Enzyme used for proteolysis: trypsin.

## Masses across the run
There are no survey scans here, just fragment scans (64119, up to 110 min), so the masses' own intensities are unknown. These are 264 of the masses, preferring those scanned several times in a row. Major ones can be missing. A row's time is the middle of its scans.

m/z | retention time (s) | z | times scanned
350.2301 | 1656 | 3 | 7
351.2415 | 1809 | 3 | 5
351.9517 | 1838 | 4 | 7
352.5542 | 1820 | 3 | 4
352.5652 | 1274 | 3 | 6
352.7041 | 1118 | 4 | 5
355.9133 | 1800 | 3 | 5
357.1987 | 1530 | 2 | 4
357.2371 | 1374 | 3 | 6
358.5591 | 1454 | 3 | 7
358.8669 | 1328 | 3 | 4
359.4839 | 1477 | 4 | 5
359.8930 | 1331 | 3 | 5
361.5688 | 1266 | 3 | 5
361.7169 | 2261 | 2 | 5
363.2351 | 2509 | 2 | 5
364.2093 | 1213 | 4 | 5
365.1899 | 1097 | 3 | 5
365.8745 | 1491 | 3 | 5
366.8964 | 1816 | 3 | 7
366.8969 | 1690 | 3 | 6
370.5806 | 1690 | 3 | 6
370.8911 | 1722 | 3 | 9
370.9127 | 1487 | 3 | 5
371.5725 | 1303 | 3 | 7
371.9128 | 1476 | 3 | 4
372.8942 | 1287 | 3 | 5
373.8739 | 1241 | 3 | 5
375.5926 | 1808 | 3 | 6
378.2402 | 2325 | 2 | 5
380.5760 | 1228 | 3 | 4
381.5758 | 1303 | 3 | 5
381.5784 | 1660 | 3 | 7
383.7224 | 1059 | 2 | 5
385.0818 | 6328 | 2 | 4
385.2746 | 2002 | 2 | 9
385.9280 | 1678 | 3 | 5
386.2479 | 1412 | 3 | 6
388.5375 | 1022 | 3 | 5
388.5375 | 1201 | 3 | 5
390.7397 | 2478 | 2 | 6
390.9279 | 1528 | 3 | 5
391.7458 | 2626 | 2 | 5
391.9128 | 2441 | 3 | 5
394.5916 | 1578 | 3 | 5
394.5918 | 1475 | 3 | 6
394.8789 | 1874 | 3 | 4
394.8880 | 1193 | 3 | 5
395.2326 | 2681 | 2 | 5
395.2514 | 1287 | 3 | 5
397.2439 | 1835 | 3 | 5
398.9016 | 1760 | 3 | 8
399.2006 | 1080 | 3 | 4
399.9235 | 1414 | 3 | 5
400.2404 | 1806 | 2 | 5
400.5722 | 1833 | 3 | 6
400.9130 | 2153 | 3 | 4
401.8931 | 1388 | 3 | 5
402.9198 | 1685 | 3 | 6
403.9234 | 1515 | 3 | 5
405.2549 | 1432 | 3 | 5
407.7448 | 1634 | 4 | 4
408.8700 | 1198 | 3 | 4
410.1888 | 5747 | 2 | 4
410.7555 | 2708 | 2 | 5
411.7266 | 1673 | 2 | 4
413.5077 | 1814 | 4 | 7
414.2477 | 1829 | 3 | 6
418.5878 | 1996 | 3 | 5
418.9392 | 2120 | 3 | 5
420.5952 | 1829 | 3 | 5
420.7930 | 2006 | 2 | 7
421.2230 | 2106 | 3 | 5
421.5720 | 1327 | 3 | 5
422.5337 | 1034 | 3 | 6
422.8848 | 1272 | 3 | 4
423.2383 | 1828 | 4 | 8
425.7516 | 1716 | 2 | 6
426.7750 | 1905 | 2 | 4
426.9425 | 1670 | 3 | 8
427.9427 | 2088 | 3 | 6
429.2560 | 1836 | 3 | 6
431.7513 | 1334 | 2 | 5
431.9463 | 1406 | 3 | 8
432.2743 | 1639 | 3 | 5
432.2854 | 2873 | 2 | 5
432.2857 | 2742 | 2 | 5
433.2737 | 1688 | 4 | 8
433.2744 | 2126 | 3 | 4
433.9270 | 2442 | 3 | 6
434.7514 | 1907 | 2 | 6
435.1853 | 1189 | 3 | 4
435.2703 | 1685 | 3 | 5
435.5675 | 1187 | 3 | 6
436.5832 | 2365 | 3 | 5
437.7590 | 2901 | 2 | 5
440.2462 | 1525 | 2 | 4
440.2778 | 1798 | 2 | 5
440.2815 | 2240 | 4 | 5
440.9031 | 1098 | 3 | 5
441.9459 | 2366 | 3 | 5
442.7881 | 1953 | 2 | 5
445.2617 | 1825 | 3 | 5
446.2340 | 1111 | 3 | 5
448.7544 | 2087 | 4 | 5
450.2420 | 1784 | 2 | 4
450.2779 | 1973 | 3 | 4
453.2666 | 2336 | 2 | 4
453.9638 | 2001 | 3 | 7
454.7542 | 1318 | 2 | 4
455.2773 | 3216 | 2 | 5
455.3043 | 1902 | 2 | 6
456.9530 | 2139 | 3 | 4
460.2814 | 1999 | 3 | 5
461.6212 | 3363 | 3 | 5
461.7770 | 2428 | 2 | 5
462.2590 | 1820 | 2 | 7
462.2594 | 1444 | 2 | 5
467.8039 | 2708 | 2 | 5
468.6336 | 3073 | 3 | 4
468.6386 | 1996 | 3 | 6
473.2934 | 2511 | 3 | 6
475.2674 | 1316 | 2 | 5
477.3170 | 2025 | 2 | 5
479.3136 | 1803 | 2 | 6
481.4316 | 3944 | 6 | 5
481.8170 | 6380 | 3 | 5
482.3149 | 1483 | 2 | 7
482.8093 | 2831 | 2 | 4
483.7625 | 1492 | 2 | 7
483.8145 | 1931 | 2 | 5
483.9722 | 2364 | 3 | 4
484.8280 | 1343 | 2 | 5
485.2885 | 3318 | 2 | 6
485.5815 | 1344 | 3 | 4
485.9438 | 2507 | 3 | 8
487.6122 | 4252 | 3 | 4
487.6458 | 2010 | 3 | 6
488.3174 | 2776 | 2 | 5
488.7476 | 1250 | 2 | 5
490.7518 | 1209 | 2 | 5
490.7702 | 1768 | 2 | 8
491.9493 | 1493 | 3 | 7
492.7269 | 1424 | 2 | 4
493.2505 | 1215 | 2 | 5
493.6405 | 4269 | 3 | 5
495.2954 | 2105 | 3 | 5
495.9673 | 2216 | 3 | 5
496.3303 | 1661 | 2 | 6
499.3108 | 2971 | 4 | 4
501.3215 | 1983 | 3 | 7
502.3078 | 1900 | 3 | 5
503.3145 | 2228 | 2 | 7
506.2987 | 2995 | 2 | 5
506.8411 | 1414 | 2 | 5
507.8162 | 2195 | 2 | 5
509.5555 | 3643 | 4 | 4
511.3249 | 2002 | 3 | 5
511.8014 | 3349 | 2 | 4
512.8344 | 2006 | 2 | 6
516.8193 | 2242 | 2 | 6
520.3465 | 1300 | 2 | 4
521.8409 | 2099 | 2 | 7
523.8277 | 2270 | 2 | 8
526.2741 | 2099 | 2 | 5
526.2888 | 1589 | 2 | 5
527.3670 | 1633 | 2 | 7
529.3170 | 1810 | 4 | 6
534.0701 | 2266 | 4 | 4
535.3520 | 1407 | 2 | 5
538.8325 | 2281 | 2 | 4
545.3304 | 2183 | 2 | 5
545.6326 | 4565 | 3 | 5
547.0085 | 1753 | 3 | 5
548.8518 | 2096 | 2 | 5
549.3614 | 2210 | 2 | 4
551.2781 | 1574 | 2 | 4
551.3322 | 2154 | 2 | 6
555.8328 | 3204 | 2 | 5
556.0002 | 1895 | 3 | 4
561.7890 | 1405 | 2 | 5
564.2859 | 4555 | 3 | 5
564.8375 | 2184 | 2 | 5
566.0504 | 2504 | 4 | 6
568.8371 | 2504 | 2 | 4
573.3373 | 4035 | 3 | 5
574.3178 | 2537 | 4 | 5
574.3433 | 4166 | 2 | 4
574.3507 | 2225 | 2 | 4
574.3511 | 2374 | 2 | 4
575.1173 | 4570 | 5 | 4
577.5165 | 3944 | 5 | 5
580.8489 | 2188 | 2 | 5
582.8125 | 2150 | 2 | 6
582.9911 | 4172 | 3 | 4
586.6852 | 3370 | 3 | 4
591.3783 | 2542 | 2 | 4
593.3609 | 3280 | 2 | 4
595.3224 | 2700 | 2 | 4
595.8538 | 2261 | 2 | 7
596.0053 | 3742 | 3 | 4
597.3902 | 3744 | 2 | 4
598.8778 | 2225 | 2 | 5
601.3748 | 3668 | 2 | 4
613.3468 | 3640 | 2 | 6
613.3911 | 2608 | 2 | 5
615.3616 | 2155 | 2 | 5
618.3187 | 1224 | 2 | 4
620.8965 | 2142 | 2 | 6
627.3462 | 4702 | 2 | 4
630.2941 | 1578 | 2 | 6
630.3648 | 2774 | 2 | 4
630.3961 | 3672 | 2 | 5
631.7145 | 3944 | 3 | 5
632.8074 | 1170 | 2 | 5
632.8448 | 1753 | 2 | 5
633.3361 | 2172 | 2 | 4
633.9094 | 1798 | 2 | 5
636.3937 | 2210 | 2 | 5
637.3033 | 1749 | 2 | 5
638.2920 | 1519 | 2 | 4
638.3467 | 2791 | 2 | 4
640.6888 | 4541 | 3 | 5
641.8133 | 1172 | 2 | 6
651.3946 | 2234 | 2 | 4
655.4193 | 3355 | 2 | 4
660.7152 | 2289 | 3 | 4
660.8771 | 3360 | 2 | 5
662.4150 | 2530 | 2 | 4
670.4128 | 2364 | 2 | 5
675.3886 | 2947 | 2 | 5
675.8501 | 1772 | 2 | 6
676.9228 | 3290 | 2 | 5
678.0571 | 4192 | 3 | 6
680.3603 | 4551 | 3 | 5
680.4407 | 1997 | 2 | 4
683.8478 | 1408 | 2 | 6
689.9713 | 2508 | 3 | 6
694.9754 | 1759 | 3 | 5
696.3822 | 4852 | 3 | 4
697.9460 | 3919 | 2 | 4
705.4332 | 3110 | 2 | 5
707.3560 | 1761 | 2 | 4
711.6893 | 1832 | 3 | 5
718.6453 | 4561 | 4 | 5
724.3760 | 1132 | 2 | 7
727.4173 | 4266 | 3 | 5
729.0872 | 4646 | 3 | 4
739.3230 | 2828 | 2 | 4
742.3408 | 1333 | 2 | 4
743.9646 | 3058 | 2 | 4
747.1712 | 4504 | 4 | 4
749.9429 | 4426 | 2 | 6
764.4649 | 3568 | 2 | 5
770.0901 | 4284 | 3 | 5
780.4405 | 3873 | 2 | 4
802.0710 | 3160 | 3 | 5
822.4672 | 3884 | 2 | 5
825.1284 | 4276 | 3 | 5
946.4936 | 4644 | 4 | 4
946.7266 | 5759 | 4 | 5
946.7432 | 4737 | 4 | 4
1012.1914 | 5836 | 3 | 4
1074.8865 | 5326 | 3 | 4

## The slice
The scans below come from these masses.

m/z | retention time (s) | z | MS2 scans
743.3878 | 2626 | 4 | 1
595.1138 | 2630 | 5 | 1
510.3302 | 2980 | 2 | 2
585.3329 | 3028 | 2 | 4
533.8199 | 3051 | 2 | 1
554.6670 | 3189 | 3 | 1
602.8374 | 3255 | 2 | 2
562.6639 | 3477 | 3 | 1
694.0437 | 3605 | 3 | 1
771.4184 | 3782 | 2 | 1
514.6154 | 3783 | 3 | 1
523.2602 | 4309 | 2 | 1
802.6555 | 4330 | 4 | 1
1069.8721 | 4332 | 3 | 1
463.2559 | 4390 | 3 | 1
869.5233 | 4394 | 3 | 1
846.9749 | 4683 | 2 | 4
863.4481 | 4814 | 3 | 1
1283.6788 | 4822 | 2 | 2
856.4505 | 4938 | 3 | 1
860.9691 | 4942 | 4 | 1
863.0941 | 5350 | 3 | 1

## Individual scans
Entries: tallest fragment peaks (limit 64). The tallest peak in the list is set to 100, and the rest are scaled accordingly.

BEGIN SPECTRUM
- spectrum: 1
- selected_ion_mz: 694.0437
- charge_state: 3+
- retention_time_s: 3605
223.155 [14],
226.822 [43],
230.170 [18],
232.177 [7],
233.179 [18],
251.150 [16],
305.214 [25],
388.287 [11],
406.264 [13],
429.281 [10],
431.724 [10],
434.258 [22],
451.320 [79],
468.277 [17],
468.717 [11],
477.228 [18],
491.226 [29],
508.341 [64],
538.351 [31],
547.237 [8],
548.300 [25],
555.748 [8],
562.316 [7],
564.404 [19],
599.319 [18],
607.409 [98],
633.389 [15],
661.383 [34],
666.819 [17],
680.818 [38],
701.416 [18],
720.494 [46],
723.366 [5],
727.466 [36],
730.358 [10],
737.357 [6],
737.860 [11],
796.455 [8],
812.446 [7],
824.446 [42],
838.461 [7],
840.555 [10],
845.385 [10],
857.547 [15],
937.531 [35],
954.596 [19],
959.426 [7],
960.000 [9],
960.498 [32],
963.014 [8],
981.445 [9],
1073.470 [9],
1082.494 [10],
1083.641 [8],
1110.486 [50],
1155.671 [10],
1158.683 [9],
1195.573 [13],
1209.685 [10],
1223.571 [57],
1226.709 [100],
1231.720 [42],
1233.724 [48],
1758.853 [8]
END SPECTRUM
First choice: (tmtpro)-MTC(cam)YSEQRIVGK(tmtpro) [0.60]
Peak identities: intact tag = 305.214; y_1 = 451.320; y_2 = 508.341; y_3 = 607.409; b_8(2+) = 680.818; y_4 = 720.494; b_9(2+) = 737.357

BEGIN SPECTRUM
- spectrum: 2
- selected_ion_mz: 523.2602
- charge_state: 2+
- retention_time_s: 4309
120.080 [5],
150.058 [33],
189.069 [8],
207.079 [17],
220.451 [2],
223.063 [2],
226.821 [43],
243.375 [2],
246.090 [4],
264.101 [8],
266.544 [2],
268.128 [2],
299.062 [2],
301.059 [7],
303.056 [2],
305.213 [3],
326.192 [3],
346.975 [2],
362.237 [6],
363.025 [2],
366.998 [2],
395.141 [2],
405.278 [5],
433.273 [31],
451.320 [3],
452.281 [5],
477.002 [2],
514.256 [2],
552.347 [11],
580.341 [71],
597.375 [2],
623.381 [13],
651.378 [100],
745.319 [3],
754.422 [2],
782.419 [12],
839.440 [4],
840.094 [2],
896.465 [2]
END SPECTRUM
First choice: (tmtpro)-GAFAMGGM [0.99]
Peak identities: immonium F = 120.080; y_1 = 150.058; y_2-H2O = 189.069; y_2 = 207.079; y_3-H2O = 246.090; y_3 = 264.101; intact tag = 305.213; b_1 = 362.237; y_4 = 395.141; a_2 = 405.278; b_2 = 433.273; precursor-H2O(2+) = 514.256; a_3 = 552.347; b_3 = 580.341; a_4 = 623.381; b_4 = 651.378; a_5 = 754.422; b_5 = 782.419; b_6 = 839.440; b_7 = 896.465

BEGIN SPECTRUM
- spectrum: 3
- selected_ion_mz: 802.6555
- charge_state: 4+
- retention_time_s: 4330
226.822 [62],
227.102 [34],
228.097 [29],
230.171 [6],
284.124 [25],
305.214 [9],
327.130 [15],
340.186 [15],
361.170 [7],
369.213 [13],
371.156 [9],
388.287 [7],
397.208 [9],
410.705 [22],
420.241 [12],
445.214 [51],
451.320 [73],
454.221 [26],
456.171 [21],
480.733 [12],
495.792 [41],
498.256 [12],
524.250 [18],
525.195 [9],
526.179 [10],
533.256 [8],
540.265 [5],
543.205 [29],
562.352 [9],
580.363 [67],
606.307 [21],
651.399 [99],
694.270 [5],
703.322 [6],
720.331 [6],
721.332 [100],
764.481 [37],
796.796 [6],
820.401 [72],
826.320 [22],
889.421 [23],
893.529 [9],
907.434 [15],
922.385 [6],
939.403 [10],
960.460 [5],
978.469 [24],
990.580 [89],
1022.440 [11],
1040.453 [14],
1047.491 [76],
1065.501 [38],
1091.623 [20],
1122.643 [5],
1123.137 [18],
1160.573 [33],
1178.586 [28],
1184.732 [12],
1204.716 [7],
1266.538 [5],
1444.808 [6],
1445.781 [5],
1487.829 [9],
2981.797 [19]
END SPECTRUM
First choice: (tmtpro)-DGEDVSASLPDNESPADITPEIAEK(tmtpro) [0.99]
Peak identities: internal PE = 227.102; internal PAD = 284.124; intact tag = 305.214; internal PDN = 327.130; internal PEI = 340.186; internal ASLP = 369.213; internal SPAD = 371.156; internal PADI = 397.208; b_1 = 420.241; y_1 = 451.320; internal PDNE = 456.171; y_6(2+) = 495.792; internal PADIT = 498.256; internal PEIAE = 540.265; internal PDNES = 543.205; y_2-H2O = 562.352; y_2 = 580.363; b_3 = 606.307; y_3 = 651.399; b_4-H2O = 703.322; b_4 = 721.332; y_4 = 764.481; b_5 = 820.401; b_6-H2O = 889.421; y_5 = 893.529; b_6 = 907.434; b_7-H2O = 960.460; b_7 = 978.469; y_6 = 990.580; b_8-H2O = 1047.491; b_8 = 1065.501; y_7 = 1091.623; b_9-H2O = 1160.573; b_9 = 1178.586; y_8 = 1204.716; y_11 = 1487.829

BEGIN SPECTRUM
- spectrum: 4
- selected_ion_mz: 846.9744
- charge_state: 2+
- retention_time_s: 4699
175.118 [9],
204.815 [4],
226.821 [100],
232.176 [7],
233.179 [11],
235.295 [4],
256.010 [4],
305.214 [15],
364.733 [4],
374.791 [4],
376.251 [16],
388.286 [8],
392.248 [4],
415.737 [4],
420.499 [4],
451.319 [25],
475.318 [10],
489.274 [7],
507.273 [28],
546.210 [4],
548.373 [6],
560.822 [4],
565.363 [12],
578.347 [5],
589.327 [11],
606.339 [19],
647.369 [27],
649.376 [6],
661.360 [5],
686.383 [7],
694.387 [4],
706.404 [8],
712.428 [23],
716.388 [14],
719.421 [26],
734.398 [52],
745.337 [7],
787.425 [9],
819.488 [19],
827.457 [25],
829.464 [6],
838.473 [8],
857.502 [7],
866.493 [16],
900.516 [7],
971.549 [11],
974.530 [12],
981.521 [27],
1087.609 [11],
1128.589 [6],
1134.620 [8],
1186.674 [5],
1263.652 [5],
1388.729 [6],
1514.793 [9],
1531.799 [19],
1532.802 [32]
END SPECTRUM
First choice: (tmtpro)-SDVLFN(deam)FNK(tmtpro) [0.99]
Peak identities: intact tag = 305.214; b_1 = 392.248; y_1 = 451.319; b_2 = 507.273; y_2 = 565.363; a_3 = 578.347; b_3 = 606.339; y_3 = 712.428; b_4 = 719.421; y_4 = 827.457; b_5 = 866.493; y_5 = 974.530; b_6 = 981.521; y_6 = 1087.609; b_7 = 1128.589; y_7 = 1186.674

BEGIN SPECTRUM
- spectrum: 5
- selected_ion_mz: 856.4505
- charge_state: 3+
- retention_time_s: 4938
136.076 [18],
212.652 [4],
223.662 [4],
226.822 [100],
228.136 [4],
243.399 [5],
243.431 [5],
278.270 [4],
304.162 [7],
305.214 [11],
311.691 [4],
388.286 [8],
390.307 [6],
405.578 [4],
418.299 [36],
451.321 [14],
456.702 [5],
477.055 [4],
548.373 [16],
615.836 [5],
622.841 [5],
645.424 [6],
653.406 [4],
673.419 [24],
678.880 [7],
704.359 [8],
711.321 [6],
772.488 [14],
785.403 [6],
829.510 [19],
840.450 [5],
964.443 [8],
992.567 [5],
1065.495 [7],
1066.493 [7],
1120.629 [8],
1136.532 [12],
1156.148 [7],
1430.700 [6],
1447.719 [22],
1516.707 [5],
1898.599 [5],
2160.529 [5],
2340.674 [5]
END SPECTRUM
First choice: (tmtpro)-IPSAVGYQPTLATEMGTLQ(deam)ER [0.95]
Peak identities: immonium Y = 136.076; internal AVG = 228.136; y_2 = 304.162; intact tag = 305.214; a_1 = 390.307; b_1 = 418.299; a_4 = 645.424; b_4 = 673.419; y_6 = 704.359; b_5 = 772.488; b_6 = 829.510; y_8 = 964.443; b_7 = 992.567; y_9 = 1065.495; y_9 13C = 1066.493; b_8 = 1120.629; y_10 = 1136.532; y_13-NH3 = 1430.700; y_13 = 1447.719

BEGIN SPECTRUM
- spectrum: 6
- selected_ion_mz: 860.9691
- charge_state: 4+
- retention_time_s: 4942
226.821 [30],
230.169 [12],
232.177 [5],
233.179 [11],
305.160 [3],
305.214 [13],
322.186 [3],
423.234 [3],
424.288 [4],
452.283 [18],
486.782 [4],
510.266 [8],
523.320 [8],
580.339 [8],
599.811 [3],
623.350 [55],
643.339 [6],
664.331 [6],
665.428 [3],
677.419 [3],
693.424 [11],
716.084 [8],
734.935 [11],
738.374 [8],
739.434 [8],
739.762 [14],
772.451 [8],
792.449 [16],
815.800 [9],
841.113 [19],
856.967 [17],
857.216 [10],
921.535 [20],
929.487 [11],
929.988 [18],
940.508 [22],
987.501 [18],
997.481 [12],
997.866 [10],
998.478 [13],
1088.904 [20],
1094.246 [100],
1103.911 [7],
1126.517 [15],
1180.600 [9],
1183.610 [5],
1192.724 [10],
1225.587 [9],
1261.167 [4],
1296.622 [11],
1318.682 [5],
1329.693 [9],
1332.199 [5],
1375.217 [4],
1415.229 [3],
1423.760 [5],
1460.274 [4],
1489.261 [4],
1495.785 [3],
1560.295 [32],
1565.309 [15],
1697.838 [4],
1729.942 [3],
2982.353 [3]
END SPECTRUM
First choice: (tmtpro)-FAGLIDK(tmtpro)DDEK(tmtpro)AVEMQDLSTFR [0.99]
Peak identities: y_2-NH3 = 305.160; intact tag = 305.214; y_2 = 322.186; y_3 = 423.234; a_1 = 424.288; b_1 = 452.283; y_4 = 510.266; b_2 = 523.320; b_3 = 580.339; y_5 = 623.350; a_4 = 665.428; b_7(2+) = 677.419; b_4 = 693.424; b_8(2+) = 734.935; y_6 = 738.374; b_12(3+) = 739.434; b_12(3+) 13C = 739.762; b_13(3+) = 772.451; b_9(2+) = 792.449; b_10(2+) = 856.967; b_6 = 921.535; y_13(2+) = 929.487; y_13(2+) 13C = 929.988; y_8 = 997.481; y_8 13C = 998.478; y_9 = 1126.517; y_10 = 1225.587; y_11 = 1296.622

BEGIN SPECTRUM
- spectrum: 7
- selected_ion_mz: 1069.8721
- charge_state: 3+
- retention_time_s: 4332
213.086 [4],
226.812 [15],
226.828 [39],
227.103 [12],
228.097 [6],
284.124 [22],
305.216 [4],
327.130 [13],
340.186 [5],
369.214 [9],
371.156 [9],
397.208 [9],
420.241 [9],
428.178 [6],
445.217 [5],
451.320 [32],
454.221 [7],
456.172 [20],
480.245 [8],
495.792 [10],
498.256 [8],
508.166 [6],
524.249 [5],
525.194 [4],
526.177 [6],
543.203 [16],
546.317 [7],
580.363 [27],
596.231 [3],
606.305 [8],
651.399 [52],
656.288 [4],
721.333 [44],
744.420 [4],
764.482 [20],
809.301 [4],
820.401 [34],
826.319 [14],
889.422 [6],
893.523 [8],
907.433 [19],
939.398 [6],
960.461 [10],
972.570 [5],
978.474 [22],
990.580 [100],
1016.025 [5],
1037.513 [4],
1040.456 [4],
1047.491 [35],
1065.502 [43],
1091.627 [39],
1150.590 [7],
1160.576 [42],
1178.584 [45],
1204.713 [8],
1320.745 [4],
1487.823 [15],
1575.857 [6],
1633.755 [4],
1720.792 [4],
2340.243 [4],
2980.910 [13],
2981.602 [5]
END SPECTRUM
The same neutral mass as scan 3, in a different charge state and at about the same time. Shared peaks include that scan's y_3, y_4, y_5, y_6, y_6(2+), y_7, y_8 and y_11.
First choice: (tmtpro)-DGEDVSASLPDNESPADITPEIAEK(tmtpro) [0.99]
Peak identities: internal PD = 213.086; internal PE = 227.103; internal PAD = 284.124; intact tag = 305.216; internal PDN = 327.130; internal PEI = 340.186; internal ASLP = 369.214; internal SPAD = 371.156; internal PADI = 397.208; b_1 = 420.241; internal NESP = 428.178; y_1 = 451.320; internal PDNE = 456.172; y_6(2+) = 495.792; internal PADIT = 498.256; internal PDNES = 543.203; y_7(2+) = 546.317; y_2 = 580.363; b_3 = 606.305; y_3 = 651.399; b_4 = 721.333; y_11(2+) = 744.420; y_4 = 764.482; b_5 = 820.401; b_6-H2O = 889.422; y_5 = 893.523; b_6 = 907.433; b_7-H2O = 960.461; y_6-H2O = 972.570; b_7 = 978.474; y_6 = 990.580; a_8 = 1037.513; b_8-H2O = 1047.491; b_8 = 1065.502; y_7 = 1091.627; a_9 = 1150.590; b_9-H2O = 1160.576; b_9 = 1178.584; y_8 = 1204.713; y_11 = 1487.823; b_13 = 1633.755; b_14 = 1720.792

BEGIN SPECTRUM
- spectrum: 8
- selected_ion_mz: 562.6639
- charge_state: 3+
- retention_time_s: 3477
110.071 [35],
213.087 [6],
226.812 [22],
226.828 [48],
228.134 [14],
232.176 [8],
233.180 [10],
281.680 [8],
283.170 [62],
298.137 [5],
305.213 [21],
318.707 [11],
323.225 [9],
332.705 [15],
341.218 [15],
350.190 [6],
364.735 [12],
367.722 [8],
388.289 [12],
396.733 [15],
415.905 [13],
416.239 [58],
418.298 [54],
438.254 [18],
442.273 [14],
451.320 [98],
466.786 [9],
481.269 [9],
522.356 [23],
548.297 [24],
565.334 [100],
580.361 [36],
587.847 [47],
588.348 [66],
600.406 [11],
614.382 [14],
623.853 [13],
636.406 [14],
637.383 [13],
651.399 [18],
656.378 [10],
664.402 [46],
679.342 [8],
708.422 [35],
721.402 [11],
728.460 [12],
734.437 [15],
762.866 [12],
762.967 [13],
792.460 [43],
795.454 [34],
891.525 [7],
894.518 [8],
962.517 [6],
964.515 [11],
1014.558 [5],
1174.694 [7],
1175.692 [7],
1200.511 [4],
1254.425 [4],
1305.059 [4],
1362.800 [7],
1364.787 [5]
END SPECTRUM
First choice: (tmtpro)-LM(ox)VQVSGAEK(tmtpro) [0.99]
Peak identities: y_2-H2O(2+) = 281.680; intact tag = 305.213; b_1 = 418.298; y_1 = 451.320; b_2 = 565.334; y_2 = 580.361; b_3-CH4SO = 600.406; a_3 = 636.406; y_3 = 651.399; b_3 = 664.402; y_4 = 708.422; b_4-CH4SO = 728.460; b_4 = 792.460; y_5 = 795.454; b_5 = 891.525; y_6 = 894.518

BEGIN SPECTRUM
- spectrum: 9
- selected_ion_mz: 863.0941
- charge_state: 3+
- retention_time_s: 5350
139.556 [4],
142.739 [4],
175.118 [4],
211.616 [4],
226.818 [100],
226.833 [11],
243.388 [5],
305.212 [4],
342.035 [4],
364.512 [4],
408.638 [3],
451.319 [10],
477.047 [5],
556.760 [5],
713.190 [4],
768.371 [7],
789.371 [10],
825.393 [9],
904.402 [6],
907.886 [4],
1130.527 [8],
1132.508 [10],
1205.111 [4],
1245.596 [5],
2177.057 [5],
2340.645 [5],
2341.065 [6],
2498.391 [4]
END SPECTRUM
First choice: (tmtpro)-MNSMGFTGVLIDLDSPESVDR [0.90]
Peak identities: y_1 = 175.118; intact tag = 305.212; b_4 = 768.371; y_7 = 789.371; b_5 = 825.393; y_8 = 904.402; b_8 = 1130.527; y_10 = 1132.508; y_11 = 1245.596

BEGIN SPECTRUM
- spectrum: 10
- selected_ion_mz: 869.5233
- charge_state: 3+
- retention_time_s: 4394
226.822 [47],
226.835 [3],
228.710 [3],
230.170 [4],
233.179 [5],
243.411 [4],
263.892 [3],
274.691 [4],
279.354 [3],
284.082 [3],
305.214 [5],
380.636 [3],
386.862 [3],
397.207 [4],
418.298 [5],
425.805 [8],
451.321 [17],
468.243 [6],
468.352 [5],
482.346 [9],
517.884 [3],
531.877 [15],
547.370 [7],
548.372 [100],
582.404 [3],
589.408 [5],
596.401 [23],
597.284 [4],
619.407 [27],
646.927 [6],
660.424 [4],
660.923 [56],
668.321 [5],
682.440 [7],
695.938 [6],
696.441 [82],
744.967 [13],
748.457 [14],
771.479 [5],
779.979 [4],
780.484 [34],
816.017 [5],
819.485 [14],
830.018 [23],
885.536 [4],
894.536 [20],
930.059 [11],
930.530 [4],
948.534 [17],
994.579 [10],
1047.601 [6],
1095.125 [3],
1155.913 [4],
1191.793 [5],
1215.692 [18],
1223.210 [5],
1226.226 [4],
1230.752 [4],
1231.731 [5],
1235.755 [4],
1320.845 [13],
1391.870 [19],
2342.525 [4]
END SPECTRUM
First choice: (tmtpro)-LK(tmtpro)LVEEAPAVEAEAPK(tmtpro) [0.99]
Peak identities: y_2(2+) = 274.691; intact tag = 305.214; internal PAVE = 397.207; b_1 = 418.298; b_2(2+) = 425.805; y_1 = 451.321; internal PAVEA = 468.243; b_3(2+) = 482.346; b_4(2+) = 531.877; y_2 = 548.372; b_5(2+) = 596.401; internal PAVEAE = 597.284; y_3 = 619.407; b_6(2+) = 660.923; b_7(2+) = 696.441; b_8(2+) = 744.967; y_4 = 748.457; b_9-H2O(2+) = 771.479; b_9(2+) = 780.484; y_5 = 819.485; b_10(2+) = 830.018; b_11-H2O(2+) = 885.536; b_11(2+) = 894.536; b_12(2+) = 930.059; y_6-H2O = 930.530; y_6 = 948.534; b_13(2+) = 994.579; y_7 = 1047.601; y_15(2+) = 1095.125; b_5 = 1191.793; y_9 = 1215.692; b_6 = 1320.845; b_7 = 1391.870

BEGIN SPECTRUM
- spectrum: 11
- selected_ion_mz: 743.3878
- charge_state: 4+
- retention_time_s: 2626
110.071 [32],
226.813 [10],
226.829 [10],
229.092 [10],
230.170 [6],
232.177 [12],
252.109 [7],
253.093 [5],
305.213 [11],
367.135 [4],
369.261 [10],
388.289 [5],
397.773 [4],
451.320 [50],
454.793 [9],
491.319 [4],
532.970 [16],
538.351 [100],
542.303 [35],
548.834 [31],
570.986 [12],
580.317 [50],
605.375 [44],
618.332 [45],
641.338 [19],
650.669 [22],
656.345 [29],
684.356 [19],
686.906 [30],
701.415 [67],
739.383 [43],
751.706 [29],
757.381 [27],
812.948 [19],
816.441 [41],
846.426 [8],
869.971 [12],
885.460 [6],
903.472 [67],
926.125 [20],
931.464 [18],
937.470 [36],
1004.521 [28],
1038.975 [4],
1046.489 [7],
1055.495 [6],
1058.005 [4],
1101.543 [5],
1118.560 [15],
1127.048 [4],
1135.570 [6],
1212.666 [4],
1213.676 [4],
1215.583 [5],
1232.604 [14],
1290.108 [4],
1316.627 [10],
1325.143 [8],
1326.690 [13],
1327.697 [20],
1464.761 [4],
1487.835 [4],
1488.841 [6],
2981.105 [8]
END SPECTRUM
First choice: (tmtpro)-K(tmtpro)GNTSLYDHNNNTSDYSK(tmtpro) [0.99]
Peak identities: immonium H = 110.071; internal NN = 229.092; internal HN = 252.109; internal DH = 253.093; intact tag = 305.213; internal DHN = 367.135; b_1(2+) = 369.261; b_2(2+) = 397.773; y_1 = 451.320; b_3(2+) = 454.793; y_2 = 538.351; b_9(3+) = 542.303; b_5(2+) = 548.834; b_10(3+) = 580.317; b_6(2+) = 605.375; b_11(3+) = 618.332; b_12(3+) = 656.345; b_7(2+) = 686.906; y_3 = 701.415; b_15(3+) = 757.381; b_9(2+) = 812.948; y_4 = 816.441; b_10(2+) = 869.971; y_5-H2O = 885.460; y_5 = 903.472; y_6 = 1004.521; y_7-NH3 = 1101.543; y_7 = 1118.560; b_15-NH3(2+) = 1127.048; b_15(2+) = 1135.570; y_8-NH3 = 1215.583; y_8 = 1232.604; b_8 = 1487.835; b_8 13C = 1488.841

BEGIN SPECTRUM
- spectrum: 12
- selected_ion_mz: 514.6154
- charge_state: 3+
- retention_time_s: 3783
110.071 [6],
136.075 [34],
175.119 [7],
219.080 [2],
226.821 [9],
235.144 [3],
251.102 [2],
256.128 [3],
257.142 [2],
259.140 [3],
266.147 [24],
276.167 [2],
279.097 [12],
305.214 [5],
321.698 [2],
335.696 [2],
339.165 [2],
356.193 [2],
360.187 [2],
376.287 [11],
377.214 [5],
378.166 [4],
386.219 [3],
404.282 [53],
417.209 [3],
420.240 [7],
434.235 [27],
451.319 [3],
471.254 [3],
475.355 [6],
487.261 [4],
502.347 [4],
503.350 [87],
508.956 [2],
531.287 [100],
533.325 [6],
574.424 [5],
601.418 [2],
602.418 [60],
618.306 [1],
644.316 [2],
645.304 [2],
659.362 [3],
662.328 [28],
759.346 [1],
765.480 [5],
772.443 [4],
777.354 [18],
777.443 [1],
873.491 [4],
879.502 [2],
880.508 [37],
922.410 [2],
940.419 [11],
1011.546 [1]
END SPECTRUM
First choice: (tmtpro)-VVVYDMPGTTR [0.99]
Peak identities: immonium Y = 136.075; y_1 = 175.119; internal YD-CO = 251.102; internal PGT = 256.128; y_5-H2O(2+) = 257.142; y_2-NH3 = 259.140; y_5(2+) = 266.147; y_2 = 276.167; internal YD = 279.097; intact tag = 305.214; y_3-NH3 = 360.187; a_1 = 376.287; y_3 = 377.214; internal VYD = 378.166; b_1 = 404.282; y_4-NH3 = 417.209; y_4 = 434.235; a_2 = 475.355; b_2 = 503.350; y_5 = 531.287; a_3 = 574.424; b_3 = 602.418; y_6-H2O = 644.316; y_6-NH3 = 645.304; y_6 = 662.328; y_7-H2O = 759.346; b_4 = 765.480; y_7 = 777.354; b_5 = 880.508; y_8-H2O = 922.410; y_8 = 940.419; b_6 = 1011.546

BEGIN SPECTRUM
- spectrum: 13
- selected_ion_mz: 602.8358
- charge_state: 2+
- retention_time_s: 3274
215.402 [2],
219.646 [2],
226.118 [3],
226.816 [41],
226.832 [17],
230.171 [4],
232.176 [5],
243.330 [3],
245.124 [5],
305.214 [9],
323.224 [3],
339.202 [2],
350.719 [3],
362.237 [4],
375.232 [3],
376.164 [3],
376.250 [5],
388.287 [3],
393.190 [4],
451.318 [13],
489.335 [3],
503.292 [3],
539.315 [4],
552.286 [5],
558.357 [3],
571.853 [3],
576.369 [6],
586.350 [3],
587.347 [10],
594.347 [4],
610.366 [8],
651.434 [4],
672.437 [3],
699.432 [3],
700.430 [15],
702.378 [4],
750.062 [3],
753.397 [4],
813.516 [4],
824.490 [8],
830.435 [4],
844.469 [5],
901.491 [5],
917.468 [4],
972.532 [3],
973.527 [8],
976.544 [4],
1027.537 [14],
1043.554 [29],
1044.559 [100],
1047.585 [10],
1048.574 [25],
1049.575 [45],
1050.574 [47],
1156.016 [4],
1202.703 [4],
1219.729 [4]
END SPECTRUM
First choice: (tmtpro)-SFYQSIR [0.90]
Peak identities: intact tag = 305.214; y_3 = 375.232; y_4 = 503.292; b_2 = 539.315; b_3 = 702.378; b_4 = 830.435; b_5 = 917.468

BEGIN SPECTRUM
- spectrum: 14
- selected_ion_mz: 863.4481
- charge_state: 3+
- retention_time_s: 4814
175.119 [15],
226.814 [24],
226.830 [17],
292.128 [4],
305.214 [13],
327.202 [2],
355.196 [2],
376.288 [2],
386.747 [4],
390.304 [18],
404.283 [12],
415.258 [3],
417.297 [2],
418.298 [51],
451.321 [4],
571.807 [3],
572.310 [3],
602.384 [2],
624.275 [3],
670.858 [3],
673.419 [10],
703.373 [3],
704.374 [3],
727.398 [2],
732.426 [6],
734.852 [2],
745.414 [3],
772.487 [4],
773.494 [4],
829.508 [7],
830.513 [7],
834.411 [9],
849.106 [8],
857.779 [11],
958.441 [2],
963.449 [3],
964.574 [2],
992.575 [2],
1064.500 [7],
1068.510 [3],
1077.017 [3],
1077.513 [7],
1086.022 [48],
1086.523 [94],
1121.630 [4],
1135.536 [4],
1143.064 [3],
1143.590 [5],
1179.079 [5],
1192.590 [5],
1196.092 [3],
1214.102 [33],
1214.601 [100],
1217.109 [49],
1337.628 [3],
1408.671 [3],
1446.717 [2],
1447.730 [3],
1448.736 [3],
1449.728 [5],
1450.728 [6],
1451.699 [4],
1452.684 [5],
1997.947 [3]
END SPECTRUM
First choice: unidentified

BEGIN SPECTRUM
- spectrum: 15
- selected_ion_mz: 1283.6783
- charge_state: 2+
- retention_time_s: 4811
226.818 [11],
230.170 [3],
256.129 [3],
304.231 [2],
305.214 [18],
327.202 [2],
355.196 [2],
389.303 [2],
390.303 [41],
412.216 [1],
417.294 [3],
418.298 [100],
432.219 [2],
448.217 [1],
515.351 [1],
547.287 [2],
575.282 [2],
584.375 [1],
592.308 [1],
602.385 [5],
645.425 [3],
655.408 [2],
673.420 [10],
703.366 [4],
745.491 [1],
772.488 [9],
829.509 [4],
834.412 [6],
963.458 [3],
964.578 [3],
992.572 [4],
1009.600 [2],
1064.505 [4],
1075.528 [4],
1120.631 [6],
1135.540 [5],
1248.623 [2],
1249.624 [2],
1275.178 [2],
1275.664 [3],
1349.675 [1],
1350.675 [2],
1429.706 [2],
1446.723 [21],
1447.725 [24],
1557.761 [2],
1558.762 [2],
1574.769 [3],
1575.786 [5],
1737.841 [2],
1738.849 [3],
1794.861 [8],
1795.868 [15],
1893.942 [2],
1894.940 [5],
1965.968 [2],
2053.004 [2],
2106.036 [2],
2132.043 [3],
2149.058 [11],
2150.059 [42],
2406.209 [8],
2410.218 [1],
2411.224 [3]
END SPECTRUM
Relative to scan 5, this peptide measures about 0.99 Da lighter. Recurring here: scan 5's b_1, b_4, b_5, b_6, b_7 and b_8. Moved by the same mass: scan 5's y_6 to 703.366, y_8 to 963.458, y_9 to 1064.505, y_10 to 1135.540, y_13 to 1446.723.
First choice: (tmtpro)-IPSAVGYQPTLATEMGTLQER [0.99]
Peak identities: internal PSA = 256.129; intact tag = 305.214; internal PSAV = 355.196; a_1 = 390.303; internal PSAVG = 412.216; b_1 = 418.298; y_3 = 432.219; internal VGYQ = 448.217; b_2 = 515.351; internal PSAVGY = 575.282; b_3-H2O = 584.375; b_3 = 602.385; a_4 = 645.425; b_4-H2O = 655.408; b_4 = 673.420; y_6 = 703.366; b_5 = 772.488; b_6 = 829.509; y_7 = 834.412; y_8 = 963.458; a_7 = 964.578; b_7 = 992.572; y_9 = 1064.505; b_8 = 1120.631; y_10 = 1135.540; y_11 = 1248.623; y_11 13C = 1249.624; y_12 = 1349.675; y_13-NH3 = 1429.706; y_13 = 1446.723; y_13 13C = 1447.725; y_14-NH3 = 1557.761; y_14-NH3 13C = 1558.762; y_14 = 1574.769; y_15 = 1737.841; y_15 13C = 1738.849; y_16 = 1794.861; y_16 13C = 1795.868; y_17 = 1893.942; y_17 13C = 1894.940; y_20-NH3 = 2132.043; y_20 = 2149.058

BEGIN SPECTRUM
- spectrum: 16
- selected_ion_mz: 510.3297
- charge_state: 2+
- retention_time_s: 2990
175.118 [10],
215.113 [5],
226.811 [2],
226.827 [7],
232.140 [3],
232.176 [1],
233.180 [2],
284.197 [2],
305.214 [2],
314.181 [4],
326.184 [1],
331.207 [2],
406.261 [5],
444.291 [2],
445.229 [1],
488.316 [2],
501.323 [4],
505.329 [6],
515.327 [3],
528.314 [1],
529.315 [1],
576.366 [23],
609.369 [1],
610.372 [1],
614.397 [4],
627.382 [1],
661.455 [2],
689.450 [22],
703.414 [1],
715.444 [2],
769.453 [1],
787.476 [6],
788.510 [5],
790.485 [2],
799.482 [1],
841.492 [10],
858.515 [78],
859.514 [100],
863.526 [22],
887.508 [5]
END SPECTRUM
First choice: (tmtpro)-TVALVGR [0.99]
Peak identities: y_1 = 175.118; y_2-NH3 = 215.113; y_2 = 232.140; internal VAL = 284.197; intact tag = 305.214; y_3-NH3 = 314.181; y_3 = 331.207; b_1 = 406.261; y_4 = 444.291; precursor-H2O(2+) = 501.323; b_2 = 505.329; y_5 = 515.327; b_3 = 576.366; y_6 = 614.397; a_4 = 661.455; b_4 = 689.450

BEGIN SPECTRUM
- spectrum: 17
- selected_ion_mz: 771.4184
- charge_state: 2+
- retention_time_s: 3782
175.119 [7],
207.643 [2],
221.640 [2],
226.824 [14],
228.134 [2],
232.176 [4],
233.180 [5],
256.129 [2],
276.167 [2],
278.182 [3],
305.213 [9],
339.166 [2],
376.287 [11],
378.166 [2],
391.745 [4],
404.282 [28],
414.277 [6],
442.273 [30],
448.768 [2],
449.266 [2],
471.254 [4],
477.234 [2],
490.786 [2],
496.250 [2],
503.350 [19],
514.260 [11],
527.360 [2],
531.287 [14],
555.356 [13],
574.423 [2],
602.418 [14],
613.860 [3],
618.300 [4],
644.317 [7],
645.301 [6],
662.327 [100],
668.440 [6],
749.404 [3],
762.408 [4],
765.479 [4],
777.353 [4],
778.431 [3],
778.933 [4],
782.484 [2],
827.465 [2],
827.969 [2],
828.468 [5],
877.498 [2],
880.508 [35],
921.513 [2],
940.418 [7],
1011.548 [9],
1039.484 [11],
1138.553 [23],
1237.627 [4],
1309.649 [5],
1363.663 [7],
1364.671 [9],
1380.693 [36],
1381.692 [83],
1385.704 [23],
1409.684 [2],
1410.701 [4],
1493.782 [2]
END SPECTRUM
The same neutral mass as scan 12, in a different charge state and at about the same time. Shared peaks include that scan's b_5, b_6, y_1, y_2, y_5, y_6, y_7 and y_8.
First choice: (tmtpro)-VVVYDMPGTTR [0.99]
Peak identities: y_1 = 175.119; internal PGT = 256.129; y_2 = 276.167; intact tag = 305.213; a_1 = 376.287; internal VYD = 378.166; b_1 = 404.282; internal VVYD = 477.234; b_2 = 503.350; y_5-NH3 = 514.260; y_5 = 531.287; a_3 = 574.423; b_3 = 602.418; y_6-H2O = 644.317; y_6-NH3 = 645.301; y_6 = 662.327; precursor-H2O(2+) = 762.408; b_4 = 765.479; y_7 = 777.353; b_5 = 880.508; y_8 = 940.418; b_6 = 1011.548; y_9 = 1039.484; y_10 = 1138.553

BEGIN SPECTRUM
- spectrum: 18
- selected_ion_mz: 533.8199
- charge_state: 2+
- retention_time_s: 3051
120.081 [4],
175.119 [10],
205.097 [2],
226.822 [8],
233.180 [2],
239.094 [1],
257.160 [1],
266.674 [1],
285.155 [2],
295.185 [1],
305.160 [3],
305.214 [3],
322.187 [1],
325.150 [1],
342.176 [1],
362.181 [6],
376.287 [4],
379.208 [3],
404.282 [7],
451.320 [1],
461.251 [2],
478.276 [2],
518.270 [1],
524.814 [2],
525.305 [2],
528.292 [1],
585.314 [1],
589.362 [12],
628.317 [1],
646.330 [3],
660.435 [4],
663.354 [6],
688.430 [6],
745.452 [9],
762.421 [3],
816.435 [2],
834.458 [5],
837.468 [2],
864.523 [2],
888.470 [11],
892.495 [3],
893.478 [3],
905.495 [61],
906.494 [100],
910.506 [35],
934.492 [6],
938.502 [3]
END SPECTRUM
First choice: (tmtpro)-VQGVGFR [0.99]
Peak identities: immonium F = 120.081; y_1 = 175.119; internal QGV = 285.155; y_2-NH3 = 305.160; intact tag = 305.214; y_2 = 322.187; internal QGVG = 342.176; y_3-NH3 = 362.181; a_1 = 376.287; y_3 = 379.208; b_1 = 404.282; y_4-NH3 = 461.251; y_4 = 478.276; y_5-NH3 = 518.270; precursor-H2O(2+) = 524.814; precursor-NH3(2+) = 525.305; b_3 = 589.362; y_6-NH3 = 646.330; a_4 = 660.435; y_6 = 663.354; b_4 = 688.430; b_5 = 745.452

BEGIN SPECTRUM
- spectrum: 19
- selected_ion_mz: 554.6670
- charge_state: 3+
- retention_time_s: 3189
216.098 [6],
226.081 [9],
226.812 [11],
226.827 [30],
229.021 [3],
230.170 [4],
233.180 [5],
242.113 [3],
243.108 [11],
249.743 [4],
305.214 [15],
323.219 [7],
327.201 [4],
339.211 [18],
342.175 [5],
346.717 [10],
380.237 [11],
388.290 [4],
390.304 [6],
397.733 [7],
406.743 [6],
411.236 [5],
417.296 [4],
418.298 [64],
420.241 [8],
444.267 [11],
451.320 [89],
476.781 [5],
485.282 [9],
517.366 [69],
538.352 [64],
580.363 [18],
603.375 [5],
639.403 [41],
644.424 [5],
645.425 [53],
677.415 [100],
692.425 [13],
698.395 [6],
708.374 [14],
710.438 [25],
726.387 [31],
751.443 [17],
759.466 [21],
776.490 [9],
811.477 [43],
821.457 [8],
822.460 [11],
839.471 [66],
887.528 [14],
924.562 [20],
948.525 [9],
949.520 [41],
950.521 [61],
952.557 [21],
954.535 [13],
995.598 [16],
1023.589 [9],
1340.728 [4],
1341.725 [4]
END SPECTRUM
First choice: NTIRPGSLLATSK(tmtpro) [0.99]
Peak identities: b_2 = 216.098; internal PGS = 242.113; intact tag = 305.214; y_4-H2O(2+) = 346.717; b_8-H2O(2+) = 411.236; b_8(2+) = 420.241; y_1 = 451.320; b_9(2+) = 476.781; b_4 = 485.282; y_2 = 538.352; y_3 = 639.403; y_4-H2O = 692.425; a_7 = 698.395; b_7-H2O = 708.374; y_4 = 710.438; b_7 = 726.387; a_8 = 811.477; b_8-H2O = 821.457; b_8 = 839.471; a_9 = 924.562; b_9 = 952.557; a_10 = 995.598; b_10 = 1023.589

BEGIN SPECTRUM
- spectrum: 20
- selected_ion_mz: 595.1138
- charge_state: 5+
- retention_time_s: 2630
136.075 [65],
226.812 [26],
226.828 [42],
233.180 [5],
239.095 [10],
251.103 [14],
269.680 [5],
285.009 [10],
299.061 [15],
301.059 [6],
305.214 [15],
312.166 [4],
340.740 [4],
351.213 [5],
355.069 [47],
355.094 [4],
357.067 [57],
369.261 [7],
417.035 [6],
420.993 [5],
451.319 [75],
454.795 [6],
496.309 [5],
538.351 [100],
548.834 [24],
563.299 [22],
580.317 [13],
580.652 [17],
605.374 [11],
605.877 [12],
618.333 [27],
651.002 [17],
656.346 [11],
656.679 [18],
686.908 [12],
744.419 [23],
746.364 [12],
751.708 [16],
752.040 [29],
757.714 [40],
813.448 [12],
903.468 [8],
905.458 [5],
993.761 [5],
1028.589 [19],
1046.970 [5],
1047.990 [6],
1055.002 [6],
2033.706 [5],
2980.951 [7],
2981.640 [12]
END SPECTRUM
First choice: (tmtpro)-K(tmtpro)GNTSLYDHNNNTSDYSK(tmtpro) picked at isotope +1 [0.85]; alternatively (tmtpro)-K(tmtpro)GNTSLYDHNDNTSDYSK(tmtpro) [0.10]
Peak identities (best match): immonium Y = 136.075; internal YS = 251.103; y_2(2+) = 269.680; intact tag = 305.214; y_3(2+) = 351.213; b_1(2+) = 369.261; y_1 = 451.319; b_3(2+) = 454.795; b_4-H2O(2+) = 496.309; y_2 = 538.351; b_5(2+) = 548.834; b_10(3+) = 580.317; b_10(3+) 13C = 580.652; b_6(2+) = 605.374; b_6(2+) 13C = 605.877; b_11(3+) = 618.333; b_12(3+) = 656.346; b_12(3+) 13C = 656.679; b_7(2+) = 686.908; b_8(2+) = 744.419; y_5 = 903.468

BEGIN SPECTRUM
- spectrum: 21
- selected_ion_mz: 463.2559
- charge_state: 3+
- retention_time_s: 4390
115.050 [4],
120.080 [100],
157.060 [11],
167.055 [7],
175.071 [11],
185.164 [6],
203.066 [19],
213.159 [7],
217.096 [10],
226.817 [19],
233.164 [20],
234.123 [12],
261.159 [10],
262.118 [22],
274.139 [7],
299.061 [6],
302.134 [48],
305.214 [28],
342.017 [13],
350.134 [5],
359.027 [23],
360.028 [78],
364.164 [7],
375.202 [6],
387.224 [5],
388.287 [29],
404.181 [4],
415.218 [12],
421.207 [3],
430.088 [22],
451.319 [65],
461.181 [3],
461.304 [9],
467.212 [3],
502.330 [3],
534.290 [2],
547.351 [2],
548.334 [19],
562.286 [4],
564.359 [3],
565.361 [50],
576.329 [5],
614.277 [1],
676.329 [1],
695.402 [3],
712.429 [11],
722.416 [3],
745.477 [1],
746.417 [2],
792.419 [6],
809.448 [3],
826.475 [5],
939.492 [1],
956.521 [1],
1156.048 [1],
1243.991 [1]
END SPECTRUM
Against scan 4, this peptide measures about 305.19 Da lighter. Recurring here: scan 4's y_1, y_2 and y_3. Moved by the same mass: that scan's b_6 to 676.329.
First choice: SDVLFNFNK(tmtpro) [0.99]
Peak identities: immonium F = 120.080; a_2 = 175.071; internal VL-CO = 185.164; b_2 = 203.066; internal VL = 213.159; internal LF-CO = 233.164; internal FN-CO = 234.123; internal LF = 261.159; internal FN = 262.118; a_3 = 274.139; b_3 = 302.134; intact tag = 305.214; internal LFN = 375.202; a_4 = 387.224; b_4 = 415.218; y_1 = 451.319; a_5 = 534.290; y_2-H2O = 547.351; y_2-NH3 = 548.334; b_5 = 562.286; y_2 = 565.361; b_6 = 676.329; y_3-NH3 = 695.402; y_3 = 712.429; y_4-NH3 = 809.448; y_4 = 826.475; y_5-NH3 = 956.521

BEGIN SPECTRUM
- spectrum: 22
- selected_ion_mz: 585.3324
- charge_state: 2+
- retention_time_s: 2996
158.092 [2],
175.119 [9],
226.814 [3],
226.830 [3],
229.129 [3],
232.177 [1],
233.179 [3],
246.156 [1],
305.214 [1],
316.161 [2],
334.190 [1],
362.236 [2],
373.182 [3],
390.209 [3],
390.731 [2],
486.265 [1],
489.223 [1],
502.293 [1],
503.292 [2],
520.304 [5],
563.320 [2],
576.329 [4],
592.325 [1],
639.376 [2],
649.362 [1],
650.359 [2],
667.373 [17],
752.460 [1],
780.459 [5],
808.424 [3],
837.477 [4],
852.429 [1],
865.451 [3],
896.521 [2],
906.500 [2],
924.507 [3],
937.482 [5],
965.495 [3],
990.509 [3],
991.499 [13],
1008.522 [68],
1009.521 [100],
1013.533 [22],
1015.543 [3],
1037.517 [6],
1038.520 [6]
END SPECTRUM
First choice: (tmtpro)-GGTFLGSAR [0.99]
Peak identities: y_1-NH3 = 158.092; y_1 = 175.119; y_2-NH3 = 229.129; y_2 = 246.156; intact tag = 305.214; y_3-NH3 = 316.161; b_1 = 362.236; y_4-NH3 = 373.182; y_4 = 390.209; y_5-NH3 = 486.265; b_3-H2O = 502.293; y_5 = 503.292; b_3 = 520.304; precursor-H2O(2+) = 576.329; a_4 = 639.376; b_4-H2O = 649.362; y_6 = 650.359; b_4 = 667.373; a_5 = 752.460; b_5 = 780.459; y_8 = 808.424; b_6 = 837.477; b_7-H2O = 906.500; b_7 = 924.507

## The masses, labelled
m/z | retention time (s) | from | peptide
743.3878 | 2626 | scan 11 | (tmtpro)-K(tmtpro)GNTSLYDHNNNTSDYSK(tmtpro)
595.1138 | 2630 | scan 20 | (tmtpro)-K(tmtpro)GNTSLYDHNNNTSDYSK(tmtpro) picked at isotope +1
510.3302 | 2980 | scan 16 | (tmtpro)-TVALVGR
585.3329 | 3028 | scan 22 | (tmtpro)-GGTFLGSAR
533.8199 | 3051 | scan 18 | (tmtpro)-VQGVGFR
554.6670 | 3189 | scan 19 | NTIRPGSLLATSK(tmtpro)
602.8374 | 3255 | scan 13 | (tmtpro)-SFYQSIR
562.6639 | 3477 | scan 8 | (tmtpro)-LM(ox)VQVSGAEK(tmtpro)
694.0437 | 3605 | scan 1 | (tmtpro)-MTC(cam)YSEQRIVGK(tmtpro) (uncertain)
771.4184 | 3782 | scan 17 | (tmtpro)-VVVYDMPGTTR
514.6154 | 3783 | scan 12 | (tmtpro)-VVVYDMPGTTR
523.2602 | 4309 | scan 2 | (tmtpro)-GAFAMGGM
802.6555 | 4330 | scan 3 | (tmtpro)-DGEDVSASLPDNESPADITPEIAEK(tmtpro)
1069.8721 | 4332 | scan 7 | (tmtpro)-DGEDVSASLPDNESPADITPEIAEK(tmtpro)
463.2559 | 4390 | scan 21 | SDVLFNFNK(tmtpro)
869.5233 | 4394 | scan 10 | (tmtpro)-LK(tmtpro)LVEEAPAVEAEAPK(tmtpro)
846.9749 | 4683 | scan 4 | (tmtpro)-SDVLFN(deam)FNK(tmtpro)
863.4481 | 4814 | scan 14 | no label
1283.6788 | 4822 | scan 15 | (tmtpro)-IPSAVGYQPTLATEMGTLQER
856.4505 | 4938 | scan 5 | (tmtpro)-IPSAVGYQPTLATEMGTLQ(deam)ER
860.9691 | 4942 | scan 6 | (tmtpro)-FAGLIDK(tmtpro)DDEK(tmtpro)AVEMQDLSTFR
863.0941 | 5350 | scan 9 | (tmtpro)-MNSMGFTGVLIDLDSPESVDR